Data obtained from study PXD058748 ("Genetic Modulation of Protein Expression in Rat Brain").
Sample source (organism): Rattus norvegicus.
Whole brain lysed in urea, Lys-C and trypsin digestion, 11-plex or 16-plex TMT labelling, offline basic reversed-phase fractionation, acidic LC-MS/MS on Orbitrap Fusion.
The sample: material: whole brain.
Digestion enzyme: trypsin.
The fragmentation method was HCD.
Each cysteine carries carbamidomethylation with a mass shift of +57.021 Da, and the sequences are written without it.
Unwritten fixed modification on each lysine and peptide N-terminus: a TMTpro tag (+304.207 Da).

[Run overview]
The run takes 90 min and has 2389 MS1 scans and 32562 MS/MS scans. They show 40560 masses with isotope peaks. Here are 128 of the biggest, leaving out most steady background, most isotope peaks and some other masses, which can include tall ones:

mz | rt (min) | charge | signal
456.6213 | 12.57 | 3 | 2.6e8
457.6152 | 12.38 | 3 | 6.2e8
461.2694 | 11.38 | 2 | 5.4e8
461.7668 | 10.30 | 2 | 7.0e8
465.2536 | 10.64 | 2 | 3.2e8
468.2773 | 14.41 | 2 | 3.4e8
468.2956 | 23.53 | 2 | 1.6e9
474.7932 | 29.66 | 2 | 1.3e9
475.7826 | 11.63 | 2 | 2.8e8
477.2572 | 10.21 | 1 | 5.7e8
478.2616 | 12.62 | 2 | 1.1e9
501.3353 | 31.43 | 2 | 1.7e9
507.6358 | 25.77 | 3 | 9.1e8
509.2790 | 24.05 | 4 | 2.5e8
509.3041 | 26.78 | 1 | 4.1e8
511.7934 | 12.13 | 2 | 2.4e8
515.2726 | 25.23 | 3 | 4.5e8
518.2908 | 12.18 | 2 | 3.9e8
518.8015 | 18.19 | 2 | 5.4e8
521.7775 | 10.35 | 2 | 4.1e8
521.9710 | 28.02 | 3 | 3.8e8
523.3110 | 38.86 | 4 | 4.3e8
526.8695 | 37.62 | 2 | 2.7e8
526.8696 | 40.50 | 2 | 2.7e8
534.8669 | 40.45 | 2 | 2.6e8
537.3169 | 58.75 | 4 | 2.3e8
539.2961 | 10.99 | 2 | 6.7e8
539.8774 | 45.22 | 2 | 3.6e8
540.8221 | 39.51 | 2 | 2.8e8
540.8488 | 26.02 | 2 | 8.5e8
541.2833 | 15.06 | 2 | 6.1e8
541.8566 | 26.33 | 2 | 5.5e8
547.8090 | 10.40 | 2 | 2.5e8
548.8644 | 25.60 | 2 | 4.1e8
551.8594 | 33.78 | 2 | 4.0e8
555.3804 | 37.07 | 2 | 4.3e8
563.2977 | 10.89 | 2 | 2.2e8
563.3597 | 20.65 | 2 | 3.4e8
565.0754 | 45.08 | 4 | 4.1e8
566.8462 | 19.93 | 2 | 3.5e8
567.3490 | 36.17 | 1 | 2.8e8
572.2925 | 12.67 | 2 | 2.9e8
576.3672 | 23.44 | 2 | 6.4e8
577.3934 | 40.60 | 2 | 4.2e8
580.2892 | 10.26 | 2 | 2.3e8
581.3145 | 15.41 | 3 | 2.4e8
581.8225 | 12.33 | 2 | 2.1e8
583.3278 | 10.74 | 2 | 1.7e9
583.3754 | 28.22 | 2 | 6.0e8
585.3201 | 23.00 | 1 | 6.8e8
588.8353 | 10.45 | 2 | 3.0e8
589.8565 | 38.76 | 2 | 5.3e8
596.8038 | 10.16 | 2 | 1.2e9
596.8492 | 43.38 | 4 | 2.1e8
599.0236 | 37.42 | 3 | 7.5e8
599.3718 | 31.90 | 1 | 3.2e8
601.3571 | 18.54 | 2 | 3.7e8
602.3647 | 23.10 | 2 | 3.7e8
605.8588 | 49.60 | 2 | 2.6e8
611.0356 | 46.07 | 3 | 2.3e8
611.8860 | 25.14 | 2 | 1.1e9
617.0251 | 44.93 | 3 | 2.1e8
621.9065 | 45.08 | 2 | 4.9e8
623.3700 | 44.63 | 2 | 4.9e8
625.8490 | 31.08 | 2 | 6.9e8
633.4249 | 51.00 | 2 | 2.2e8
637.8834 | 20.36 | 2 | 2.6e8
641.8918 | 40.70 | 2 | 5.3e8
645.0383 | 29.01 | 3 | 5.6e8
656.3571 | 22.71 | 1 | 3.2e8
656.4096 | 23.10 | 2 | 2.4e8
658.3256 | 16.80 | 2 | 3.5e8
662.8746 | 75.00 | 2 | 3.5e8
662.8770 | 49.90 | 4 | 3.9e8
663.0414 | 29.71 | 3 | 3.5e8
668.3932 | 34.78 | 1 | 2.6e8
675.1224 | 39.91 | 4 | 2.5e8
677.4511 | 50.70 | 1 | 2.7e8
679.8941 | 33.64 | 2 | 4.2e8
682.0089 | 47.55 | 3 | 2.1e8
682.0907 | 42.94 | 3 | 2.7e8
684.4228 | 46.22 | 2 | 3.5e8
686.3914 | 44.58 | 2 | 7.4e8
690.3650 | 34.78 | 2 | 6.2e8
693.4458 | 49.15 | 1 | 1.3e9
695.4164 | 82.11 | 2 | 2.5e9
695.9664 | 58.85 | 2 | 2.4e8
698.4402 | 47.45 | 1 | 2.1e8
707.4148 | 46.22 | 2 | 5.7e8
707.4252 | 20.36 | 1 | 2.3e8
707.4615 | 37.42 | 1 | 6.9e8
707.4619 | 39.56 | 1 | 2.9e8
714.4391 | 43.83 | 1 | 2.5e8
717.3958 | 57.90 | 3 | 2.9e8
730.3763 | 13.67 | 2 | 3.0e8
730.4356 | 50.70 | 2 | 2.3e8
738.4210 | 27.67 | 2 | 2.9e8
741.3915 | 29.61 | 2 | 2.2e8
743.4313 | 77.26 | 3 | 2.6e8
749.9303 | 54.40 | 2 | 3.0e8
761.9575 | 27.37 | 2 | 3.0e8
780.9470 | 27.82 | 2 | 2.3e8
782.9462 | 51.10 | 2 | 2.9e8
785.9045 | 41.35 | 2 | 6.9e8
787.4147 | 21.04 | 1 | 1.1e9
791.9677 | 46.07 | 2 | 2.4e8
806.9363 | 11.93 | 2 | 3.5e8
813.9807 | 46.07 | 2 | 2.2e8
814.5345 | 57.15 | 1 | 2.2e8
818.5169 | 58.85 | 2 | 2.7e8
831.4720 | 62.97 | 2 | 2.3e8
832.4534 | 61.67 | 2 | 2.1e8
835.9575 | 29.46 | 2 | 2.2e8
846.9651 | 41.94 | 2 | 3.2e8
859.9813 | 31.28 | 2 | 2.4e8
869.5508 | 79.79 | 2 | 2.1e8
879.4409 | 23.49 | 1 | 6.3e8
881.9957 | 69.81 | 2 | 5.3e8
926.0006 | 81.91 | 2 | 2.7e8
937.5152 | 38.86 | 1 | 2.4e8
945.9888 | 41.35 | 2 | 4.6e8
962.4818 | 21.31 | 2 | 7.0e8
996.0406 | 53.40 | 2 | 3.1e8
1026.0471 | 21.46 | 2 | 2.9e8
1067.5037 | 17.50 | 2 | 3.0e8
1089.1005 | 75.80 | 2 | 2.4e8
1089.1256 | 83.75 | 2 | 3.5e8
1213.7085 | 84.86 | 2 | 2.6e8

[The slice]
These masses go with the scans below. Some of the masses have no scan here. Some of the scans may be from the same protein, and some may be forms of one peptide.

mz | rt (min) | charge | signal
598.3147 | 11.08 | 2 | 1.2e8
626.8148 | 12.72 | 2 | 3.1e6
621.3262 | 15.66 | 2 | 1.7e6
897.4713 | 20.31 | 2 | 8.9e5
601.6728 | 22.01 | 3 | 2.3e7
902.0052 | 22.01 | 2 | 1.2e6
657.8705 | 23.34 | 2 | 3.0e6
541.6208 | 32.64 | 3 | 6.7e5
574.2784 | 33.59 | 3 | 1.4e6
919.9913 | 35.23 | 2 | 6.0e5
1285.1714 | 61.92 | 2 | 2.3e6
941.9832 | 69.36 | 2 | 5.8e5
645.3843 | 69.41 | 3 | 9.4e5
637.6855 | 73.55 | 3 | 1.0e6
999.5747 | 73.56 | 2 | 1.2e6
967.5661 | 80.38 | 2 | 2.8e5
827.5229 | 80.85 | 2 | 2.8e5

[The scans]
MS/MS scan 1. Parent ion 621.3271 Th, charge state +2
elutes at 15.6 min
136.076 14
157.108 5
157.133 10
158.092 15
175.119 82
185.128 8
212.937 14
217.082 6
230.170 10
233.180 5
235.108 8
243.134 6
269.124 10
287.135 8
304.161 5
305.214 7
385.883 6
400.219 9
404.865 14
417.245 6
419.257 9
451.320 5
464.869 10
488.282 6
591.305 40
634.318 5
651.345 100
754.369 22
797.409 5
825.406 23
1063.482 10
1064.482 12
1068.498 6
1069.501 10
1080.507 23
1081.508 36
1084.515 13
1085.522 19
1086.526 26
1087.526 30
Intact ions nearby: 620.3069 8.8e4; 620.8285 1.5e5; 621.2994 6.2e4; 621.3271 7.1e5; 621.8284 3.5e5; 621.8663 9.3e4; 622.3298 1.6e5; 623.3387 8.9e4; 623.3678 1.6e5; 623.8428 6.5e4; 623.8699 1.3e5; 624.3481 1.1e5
Proposed sequence: NGDYALER
How sure: secure
Peak assignments:
ion	m/z
y(1)	175.119
y(2)	304.161
y(3)	417.245
y(4)	488.282
y(5)	651.345
b(1)	419.257
b(3)	591.305
b(4)	754.369
b(5)	825.406
y(1)-H2O	157.108
y(1)-NH3	158.092
y(2)-NH3	287.135
y(3)-NH3	400.219
y(5)-NH3	634.318
a(5)	797.409
internal-AL-CO	157.133
internal-AL	185.128
internal-YA	235.108
internal-LE	243.134
Y immonium	136.076
tag ion	305.214

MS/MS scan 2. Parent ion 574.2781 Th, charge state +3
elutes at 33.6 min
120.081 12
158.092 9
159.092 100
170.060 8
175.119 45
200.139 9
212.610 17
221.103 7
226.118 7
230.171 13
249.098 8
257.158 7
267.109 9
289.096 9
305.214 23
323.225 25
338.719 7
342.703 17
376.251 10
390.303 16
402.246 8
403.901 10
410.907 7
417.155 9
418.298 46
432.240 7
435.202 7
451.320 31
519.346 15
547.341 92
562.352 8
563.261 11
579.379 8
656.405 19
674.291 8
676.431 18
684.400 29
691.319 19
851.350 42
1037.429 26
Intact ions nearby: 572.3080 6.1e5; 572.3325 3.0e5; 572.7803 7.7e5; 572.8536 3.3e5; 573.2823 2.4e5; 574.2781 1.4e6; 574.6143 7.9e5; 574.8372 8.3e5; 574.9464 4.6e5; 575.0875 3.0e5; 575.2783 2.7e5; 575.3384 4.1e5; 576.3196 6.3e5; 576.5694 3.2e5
Proposed sequence: LEHWCQQMER
How sure: secure
Peak assignments:
ion	m/z
y(1)	175.119
y(3)	435.202
y(4)	563.261
y(5)	691.319
y(6)	851.350
y(7)	1037.429
b(1)	418.298
b(2)	547.341
b(3)	684.400
b(3)++	342.703
y(1)-NH3	158.092
y(5)-NH3	674.291
a(1)	390.303
a(2)	519.346
a(3)	656.405
internal-EH-H2O	249.098
internal-EH	267.109
internal-CQ	289.096
internal-CQQ	417.155
W immonium	159.092
tag ion	305.214

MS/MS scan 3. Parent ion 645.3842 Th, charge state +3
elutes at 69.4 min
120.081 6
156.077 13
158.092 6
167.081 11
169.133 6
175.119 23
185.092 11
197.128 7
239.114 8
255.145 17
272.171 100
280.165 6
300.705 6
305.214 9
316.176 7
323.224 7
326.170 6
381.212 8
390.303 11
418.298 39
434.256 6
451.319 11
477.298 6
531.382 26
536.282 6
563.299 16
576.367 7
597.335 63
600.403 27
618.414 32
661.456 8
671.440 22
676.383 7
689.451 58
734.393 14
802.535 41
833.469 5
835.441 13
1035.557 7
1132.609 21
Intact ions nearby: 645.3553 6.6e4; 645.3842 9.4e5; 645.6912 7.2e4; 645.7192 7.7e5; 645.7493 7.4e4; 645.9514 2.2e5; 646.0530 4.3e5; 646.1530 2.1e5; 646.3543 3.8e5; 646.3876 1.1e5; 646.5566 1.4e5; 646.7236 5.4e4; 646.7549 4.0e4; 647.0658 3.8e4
Proposed sequence: LISALPSLTHPVEPR
How sure: secure
Peak assignments:
ion	m/z
y(1)	175.119
y(2)	272.171
y(5)	597.335
y(6)	734.393
y(7)	835.441
y(9)	1035.557
y(10)	1132.609
b(1)	418.298
b(2)	531.382
b(3)	618.414
b(4)	689.451
b(5)	802.535
y(1)-NH3	158.092
y(2)-NH3	255.145
b(3)-H2O	600.403
b(4)-H2O	671.440
a(1)	390.303
a(4)	661.456
internal-PS-H2O	167.081
internal-PV-CO	169.133
internal-PS	185.092
internal-PV	197.128
internal-TH	239.114
internal-PVE	326.170
internal-PSLTH	536.282
tag ion	305.214

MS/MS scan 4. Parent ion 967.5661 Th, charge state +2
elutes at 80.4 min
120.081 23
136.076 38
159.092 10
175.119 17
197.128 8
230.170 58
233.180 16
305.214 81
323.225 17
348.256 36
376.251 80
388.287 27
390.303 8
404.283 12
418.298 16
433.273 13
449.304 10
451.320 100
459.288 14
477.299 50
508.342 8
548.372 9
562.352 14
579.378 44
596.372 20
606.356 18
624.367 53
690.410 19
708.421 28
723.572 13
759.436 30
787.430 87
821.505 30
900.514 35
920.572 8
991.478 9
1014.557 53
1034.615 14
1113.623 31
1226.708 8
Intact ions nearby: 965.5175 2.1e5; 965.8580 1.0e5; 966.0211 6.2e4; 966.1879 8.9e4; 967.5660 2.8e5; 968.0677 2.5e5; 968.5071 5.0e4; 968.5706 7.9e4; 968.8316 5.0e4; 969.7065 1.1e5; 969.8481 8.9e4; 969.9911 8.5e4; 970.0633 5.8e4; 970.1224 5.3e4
Proposed sequence: ATFYLNVLEQK
How sure: secure
Peak assignments:
ion	m/z
y(1)	451.320
y(2)	579.378
y(3)	708.421
y(4)	821.505
y(5)	920.572
y(6)	1034.615
b(1)	376.251
b(2)	477.299
b(3)	624.367
b(4)	787.430
b(5)	900.514
b(6)	1014.557
b(7)	1113.623
b(8)	1226.708
y(2)-NH3	562.352
y(3)-H2O	690.410
b(2)-H2O	459.288
b(3)-H2O	606.356
a(1)	348.256
a(2)	449.304
a(3)	596.372
a(4)	759.436
F immonium	120.081
Y immonium	136.076
tag ion	305.214

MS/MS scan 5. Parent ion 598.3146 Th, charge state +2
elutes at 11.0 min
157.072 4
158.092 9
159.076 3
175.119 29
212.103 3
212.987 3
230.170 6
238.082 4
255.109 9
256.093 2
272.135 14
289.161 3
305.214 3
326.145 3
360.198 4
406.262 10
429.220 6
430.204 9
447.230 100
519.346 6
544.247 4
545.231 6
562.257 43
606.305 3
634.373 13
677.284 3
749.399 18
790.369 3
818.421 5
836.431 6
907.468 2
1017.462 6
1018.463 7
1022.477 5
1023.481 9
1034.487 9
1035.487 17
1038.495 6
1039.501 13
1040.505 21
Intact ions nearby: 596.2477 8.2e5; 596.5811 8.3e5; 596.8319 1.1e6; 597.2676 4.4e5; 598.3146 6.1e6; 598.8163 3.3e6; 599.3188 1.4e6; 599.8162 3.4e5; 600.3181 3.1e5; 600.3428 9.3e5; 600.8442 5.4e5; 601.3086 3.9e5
Proposed sequence: TLDDSANR
How sure: secure
Peak assignments:
ion	m/z
y(1)	175.119
y(2)	289.161
y(3)	360.198
y(4)	447.230
y(5)	562.257
y(6)	677.284
y(7)	790.369
b(1)	406.262
b(2)	519.346
b(3)	634.373
b(4)	749.399
b(5)	836.431
b(6)	907.468
y(1)-NH3	158.092
y(2)-NH3	272.135
y(4)-H2O	429.220
y(4)-NH3	430.204
y(5)-H2O	544.247
y(5)-NH3	545.231
b(5)-H2O	818.421
internal-SA	159.076
tag ion	305.214

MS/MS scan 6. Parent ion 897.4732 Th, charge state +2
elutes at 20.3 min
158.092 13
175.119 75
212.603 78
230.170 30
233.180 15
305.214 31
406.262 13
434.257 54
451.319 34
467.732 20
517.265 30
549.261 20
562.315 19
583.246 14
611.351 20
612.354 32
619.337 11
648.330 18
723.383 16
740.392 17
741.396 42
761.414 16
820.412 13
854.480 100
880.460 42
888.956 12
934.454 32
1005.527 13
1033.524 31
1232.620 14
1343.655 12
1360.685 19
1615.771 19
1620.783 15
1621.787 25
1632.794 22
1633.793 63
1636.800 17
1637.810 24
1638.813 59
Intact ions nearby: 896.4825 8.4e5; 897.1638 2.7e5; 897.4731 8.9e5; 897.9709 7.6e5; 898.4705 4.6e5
Proposed sequence: EQGSNNVIVTSADR
How sure: secure
Peak assignments:
ion	m/z
y(1)	175.119
y(5)	549.261
y(6)	648.330
y(7)	761.414
y(12)	1232.620
y(13)	1360.685
b(1)	434.257
b(2)	562.315
b(3)	619.337
b(5)	820.412
b(6)	934.454
b(7)	1033.524
y(1)-NH3	158.092
y(13)-NH3	1343.655
a(1)	406.262
a(7)	1005.527
precursor-NH3++	888.956
tag ion	305.214

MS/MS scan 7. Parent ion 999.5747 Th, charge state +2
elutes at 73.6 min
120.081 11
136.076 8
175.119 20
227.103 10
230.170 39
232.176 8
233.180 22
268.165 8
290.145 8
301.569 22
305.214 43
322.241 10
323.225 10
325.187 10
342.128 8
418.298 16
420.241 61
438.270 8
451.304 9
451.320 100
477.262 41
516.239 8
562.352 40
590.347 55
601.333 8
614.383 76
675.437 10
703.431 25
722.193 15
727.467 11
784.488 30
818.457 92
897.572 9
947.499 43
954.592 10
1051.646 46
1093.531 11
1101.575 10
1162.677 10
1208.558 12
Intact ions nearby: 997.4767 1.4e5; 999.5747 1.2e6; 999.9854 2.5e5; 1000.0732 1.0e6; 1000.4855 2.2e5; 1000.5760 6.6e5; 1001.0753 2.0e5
Proposed sequence: DGLLDEPGLGIYK
How sure: secure
Peak assignments:
ion	m/z
y(1)	451.320
y(2)	614.383
y(3)	727.467
y(4)	784.488
y(5)	897.572
y(6)	954.592
y(7)	1051.646
b(1)	420.241
b(2)	477.262
b(3)	590.347
b(4)	703.431
b(5)	818.457
b(6)	947.499
b(8)	1101.575
y(8)-H2O	1162.677
a(3)	562.352
a(4)	675.437
internal-EP	227.103
internal-PGL	268.165
internal-PGLG	325.187
internal-DEP	342.128
internal-PGLGI	438.270
internal-PGLGIY	601.333
Y immonium	136.076
tag ion	305.214

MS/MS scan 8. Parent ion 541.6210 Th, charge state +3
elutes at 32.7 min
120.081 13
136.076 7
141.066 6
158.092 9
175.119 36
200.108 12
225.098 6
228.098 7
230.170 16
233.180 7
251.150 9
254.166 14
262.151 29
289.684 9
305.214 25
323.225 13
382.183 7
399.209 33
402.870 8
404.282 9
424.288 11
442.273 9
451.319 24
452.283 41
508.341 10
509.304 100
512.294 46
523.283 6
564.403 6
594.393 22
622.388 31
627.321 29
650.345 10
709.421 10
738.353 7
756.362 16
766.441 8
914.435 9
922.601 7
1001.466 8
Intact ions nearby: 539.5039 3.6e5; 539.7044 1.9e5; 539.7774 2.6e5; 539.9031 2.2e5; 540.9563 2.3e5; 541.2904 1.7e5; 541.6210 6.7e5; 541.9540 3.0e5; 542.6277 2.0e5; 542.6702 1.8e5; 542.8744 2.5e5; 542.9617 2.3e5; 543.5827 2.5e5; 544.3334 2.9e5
Proposed sequence: FGLSGTEDIHSR
How sure: secure
Peak assignments:
ion	m/z
y(1)	175.119
y(2)	262.151
y(3)	399.209
y(3)++	200.108
y(4)	512.294
y(5)	627.321
y(6)	756.362
y(8)	914.435
y(9)	1001.466
b(1)	452.283
b(2)	509.304
b(3)	622.388
b(4)	709.421
b(5)	766.441
y(1)-NH3	158.092
y(3)-NH3	382.183
y(6)-H2O	738.353
a(1)	424.288
a(3)	594.393
internal-HS	225.098
internal-IH	251.150
F immonium	120.081
tag ion	305.214

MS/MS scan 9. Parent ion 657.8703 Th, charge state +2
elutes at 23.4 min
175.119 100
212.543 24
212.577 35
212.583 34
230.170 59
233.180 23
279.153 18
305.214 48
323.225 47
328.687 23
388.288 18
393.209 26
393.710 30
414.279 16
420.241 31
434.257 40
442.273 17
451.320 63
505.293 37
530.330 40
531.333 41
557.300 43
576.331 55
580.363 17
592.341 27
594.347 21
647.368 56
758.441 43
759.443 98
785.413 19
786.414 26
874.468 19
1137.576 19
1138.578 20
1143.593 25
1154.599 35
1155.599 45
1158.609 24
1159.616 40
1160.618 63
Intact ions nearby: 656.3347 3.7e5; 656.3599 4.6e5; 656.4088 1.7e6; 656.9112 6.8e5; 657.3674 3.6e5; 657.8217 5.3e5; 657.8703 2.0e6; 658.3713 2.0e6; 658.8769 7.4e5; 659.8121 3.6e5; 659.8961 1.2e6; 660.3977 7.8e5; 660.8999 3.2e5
Proposed sequence: HDVELLER
How sure: probable
Peak assignments:
ion	m/z
y(1)	175.119
y(4)	530.330
y(6)	758.441
b(1)	442.273
b(2)	557.300
b(4)	785.413
b(4)++	393.209
a(1)	414.279
tag ion	305.214

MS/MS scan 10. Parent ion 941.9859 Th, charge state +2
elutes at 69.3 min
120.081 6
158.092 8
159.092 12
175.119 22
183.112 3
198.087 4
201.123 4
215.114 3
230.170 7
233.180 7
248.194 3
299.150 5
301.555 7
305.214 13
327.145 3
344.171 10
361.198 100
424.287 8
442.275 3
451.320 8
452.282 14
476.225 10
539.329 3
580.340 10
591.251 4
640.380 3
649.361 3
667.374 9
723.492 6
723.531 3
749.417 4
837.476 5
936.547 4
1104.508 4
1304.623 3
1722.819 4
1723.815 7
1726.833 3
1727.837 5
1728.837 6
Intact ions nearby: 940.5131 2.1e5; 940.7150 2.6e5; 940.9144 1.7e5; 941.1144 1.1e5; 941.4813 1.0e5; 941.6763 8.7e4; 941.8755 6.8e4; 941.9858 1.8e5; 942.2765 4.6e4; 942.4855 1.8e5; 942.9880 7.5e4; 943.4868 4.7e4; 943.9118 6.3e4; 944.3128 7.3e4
Proposed sequence: FQSIGVQVEDDWR
How sure: secure
Peak assignments:
ion	m/z
y(1)	175.119
y(2)	361.198
y(3)	476.225
y(4)	591.251
b(1)	452.282
b(2)	580.340
b(3)	667.374
b(5)	837.476
b(6)	936.547
y(1)-NH3	158.092
y(2)-NH3	344.171
b(3)-H2O	649.361
a(1)	424.287
internal-SI-H2O	183.112
internal-SI	201.123
F immonium	120.081
W immonium	159.092
tag ion	305.214

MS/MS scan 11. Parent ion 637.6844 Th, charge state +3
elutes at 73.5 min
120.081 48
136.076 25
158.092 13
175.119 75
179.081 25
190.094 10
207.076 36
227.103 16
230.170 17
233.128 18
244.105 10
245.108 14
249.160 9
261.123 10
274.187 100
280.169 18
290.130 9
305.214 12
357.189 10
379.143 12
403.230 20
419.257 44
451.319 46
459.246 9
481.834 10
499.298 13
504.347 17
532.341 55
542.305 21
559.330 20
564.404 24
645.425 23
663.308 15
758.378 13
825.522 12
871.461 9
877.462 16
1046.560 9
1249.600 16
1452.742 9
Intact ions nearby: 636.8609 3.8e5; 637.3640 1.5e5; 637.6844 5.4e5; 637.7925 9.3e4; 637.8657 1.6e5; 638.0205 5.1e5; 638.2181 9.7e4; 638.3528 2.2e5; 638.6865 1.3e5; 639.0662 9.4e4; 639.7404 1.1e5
Proposed sequence: NLICAFLTDREVR
How sure: secure
Peak assignments:
ion	m/z
y(1)	175.119
y(2)	274.187
y(3)	403.230
y(4)	559.330
y(4)++	280.169
b(1)	419.257
b(2)	532.341
b(3)	645.425
y(1)-NH3	158.092
y(4)-NH3	542.305
y(6)-NH3	758.378
y(7)-NH3	871.461
y(10)-NH3	1249.600
a(2)	504.347
internal-CAF	379.143
F immonium	120.081
tag ion	305.214

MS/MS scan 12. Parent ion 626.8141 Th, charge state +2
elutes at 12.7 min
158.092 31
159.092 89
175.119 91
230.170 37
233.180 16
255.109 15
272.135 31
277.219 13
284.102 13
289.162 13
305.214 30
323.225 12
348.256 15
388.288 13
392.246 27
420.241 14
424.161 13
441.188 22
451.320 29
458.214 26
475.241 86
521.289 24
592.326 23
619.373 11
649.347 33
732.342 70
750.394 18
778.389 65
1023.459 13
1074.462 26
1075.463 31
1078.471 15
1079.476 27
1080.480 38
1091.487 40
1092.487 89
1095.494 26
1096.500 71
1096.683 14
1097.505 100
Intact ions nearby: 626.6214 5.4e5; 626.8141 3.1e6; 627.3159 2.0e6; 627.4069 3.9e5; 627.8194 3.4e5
Proposed sequence: SEAGEWNR
How sure: secure
Peak assignments:
ion	m/z
y(1)	175.119
y(2)	289.162
y(3)	475.241
y(6)	732.342
b(1)	392.246
b(2)	521.289
b(3)	592.326
b(4)	649.347
b(5)	778.389
y(1)-NH3	158.092
y(2)-NH3	272.135
y(3)-NH3	458.214
a(5)	750.394
W immonium	159.092
tag ion	305.214

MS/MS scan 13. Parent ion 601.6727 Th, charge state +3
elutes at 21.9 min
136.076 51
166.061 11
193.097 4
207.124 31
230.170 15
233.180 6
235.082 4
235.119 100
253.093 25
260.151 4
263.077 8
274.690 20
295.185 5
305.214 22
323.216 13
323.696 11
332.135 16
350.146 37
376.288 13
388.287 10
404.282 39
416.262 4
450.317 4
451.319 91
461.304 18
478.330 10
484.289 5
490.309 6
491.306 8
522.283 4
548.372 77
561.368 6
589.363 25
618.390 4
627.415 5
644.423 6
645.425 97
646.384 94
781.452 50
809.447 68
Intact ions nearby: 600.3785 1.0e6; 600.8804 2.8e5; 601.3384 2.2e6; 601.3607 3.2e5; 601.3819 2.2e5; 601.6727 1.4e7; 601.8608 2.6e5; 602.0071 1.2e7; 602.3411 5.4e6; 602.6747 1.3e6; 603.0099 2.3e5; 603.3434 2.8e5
Proposed sequence: VGQGYPHDPPK
How sure: secure
Peak assignments:
ion	m/z
y(1)	451.319
y(2)	548.372
y(2)++	274.690
y(3)	645.425
y(3)++	323.216
b(1)	404.282
b(2)	461.304
b(3)	589.363
b(4)	646.384
b(5)	809.447
b(7)++	522.283
y(3)-H2O	627.415
a(1)	376.288
a(3)	561.368
a(4)	618.390
a(5)	781.452
internal-PH-CO	207.124
internal-PH	235.119
internal-HD	253.093
internal-PHD	350.146
Y immonium	136.076
tag ion	305.214

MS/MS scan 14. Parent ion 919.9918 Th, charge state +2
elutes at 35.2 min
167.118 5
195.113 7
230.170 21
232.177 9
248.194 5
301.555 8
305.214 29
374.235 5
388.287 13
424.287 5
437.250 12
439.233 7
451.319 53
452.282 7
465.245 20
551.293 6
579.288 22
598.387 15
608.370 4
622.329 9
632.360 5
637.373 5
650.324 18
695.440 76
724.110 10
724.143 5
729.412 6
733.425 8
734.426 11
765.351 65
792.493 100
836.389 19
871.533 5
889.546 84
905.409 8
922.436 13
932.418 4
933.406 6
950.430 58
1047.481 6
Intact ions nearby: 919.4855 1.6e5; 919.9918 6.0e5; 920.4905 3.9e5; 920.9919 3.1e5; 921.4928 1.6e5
Proposed sequence: CNADANPPPFK
How sure: secure
Peak assignments:
ion	m/z
y(1)	451.319
y(2)	598.387
y(3)	695.440
y(4)	792.493
y(5)	889.546
b(1)	465.245
b(2)	579.288
b(3)	650.324
b(4)	765.351
b(5)	836.389
b(6)	950.430
b(7)	1047.481
b(6)-H2O	932.418
b(6)-NH3	933.406
a(1)	437.250
a(2)	551.293
a(3)	622.329
a(6)	922.436
internal-PP-CO	167.118
internal-PP	195.113
internal-PPPF	439.233
tag ion	305.214

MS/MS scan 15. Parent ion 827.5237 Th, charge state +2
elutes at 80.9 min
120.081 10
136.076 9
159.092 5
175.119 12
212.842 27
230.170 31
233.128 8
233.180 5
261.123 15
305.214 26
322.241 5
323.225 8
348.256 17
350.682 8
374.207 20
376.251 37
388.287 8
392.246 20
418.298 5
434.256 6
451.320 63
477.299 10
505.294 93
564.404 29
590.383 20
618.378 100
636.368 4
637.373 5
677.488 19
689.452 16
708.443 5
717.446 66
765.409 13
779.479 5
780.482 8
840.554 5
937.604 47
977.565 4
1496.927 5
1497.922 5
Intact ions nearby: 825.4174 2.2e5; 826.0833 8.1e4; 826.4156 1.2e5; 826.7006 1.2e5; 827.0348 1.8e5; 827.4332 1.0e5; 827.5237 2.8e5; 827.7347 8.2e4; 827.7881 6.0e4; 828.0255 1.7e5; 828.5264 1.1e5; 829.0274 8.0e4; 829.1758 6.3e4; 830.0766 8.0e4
Proposed sequence: AELVPYLLK
How sure: secure
Peak assignments:
ion	m/z
y(1)	451.320
y(2)	564.404
y(3)	677.488
y(4)	840.554
y(5)	937.604
b(1)	376.251
b(2)	505.294
b(3)	618.378
b(4)	717.446
b(6)	977.565
a(1)	348.256
a(2)	477.299
a(3)	590.383
a(4)	689.452
internal-PY-CO	233.128
internal-PY	261.123
internal-PYL	374.207
Y immonium	136.076
tag ion	305.214

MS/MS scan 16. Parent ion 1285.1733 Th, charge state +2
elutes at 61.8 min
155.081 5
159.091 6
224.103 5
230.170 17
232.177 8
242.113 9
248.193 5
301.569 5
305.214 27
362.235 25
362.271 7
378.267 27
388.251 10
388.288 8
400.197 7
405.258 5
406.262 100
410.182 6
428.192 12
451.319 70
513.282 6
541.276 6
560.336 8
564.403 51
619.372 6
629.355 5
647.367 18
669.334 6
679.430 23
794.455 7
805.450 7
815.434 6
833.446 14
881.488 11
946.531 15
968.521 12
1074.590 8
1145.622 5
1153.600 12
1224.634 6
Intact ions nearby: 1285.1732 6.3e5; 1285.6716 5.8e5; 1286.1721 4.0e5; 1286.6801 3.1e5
Proposed sequence: TPGSWLQAEAAGQSSDDIK
How sure: secure
Peak assignments:
ion	m/z
y(1)	451.319
y(2)	564.403
y(3)	679.430
y(4)	794.455
y(5)	881.488
y(6)	968.521
y(8)	1153.600
y(9)	1224.634
b(1)	406.262
b(3)	560.336
b(4)	647.367
b(5)	833.446
b(6)	946.531
b(7)	1074.590
b(8)	1145.622
b(4)-H2O	629.355
b(5)-H2O	815.434
a(1)	378.267
a(4)	619.372
a(5)	805.450
internal-PG	155.081
internal-PGS-H2O	224.103
internal-PGS	242.113
internal-PGSW	428.192
internal-PGSWL	541.276
internal-PGSWLQ	669.334
W immonium	159.091
tag ion	305.214

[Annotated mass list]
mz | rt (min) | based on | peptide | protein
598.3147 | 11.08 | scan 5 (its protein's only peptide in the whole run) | TLDDSANR | Adsl (rests on one peptide)
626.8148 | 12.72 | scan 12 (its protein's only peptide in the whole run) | SEAGEWNR | Cacnb2 (rests on one peptide)
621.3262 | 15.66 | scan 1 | NGDYALER | Sardh
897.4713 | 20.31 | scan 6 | EQGSNNVIVTSADR | Pcnx3
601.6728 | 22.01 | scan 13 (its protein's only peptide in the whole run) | VGQGYPHDPPK | Ube2m (rests on one peptide)
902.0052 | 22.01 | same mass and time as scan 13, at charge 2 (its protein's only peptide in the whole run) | VGQGYPHDPPK | Ube2m (rests on one peptide)
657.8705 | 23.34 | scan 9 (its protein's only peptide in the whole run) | HDVELLER | Asphd2 (rests on one peptide)
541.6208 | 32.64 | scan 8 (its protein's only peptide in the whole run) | FGLSGTEDIHSR | Paxx (rests on one peptide)
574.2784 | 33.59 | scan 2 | LEHWCQQMER | Dlgap3
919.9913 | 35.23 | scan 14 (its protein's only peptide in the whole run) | CNADANPPPFK | Nectin3 (rests on one peptide)
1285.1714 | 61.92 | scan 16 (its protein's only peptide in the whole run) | TPGSWLQAEAAGQSSDDIK | Wipf3 (rests on one peptide)
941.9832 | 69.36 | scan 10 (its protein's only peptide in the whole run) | FQSIGVQVEDDWR | Dlgap4 (rests on one peptide)
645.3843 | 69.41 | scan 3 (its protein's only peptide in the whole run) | LISALPSLTHPVEPR | Naa25 (rests on one peptide)
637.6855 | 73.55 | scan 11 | NLICAFLTDREVR | Rock2 (or a close relative)
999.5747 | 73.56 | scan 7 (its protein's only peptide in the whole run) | DGLLDEPGLGIYK | Rhbdl1 (rests on one peptide)
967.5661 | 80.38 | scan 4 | ATFYLNVLEQK | Copg1
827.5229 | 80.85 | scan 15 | AELVPYLLK | Dnajc13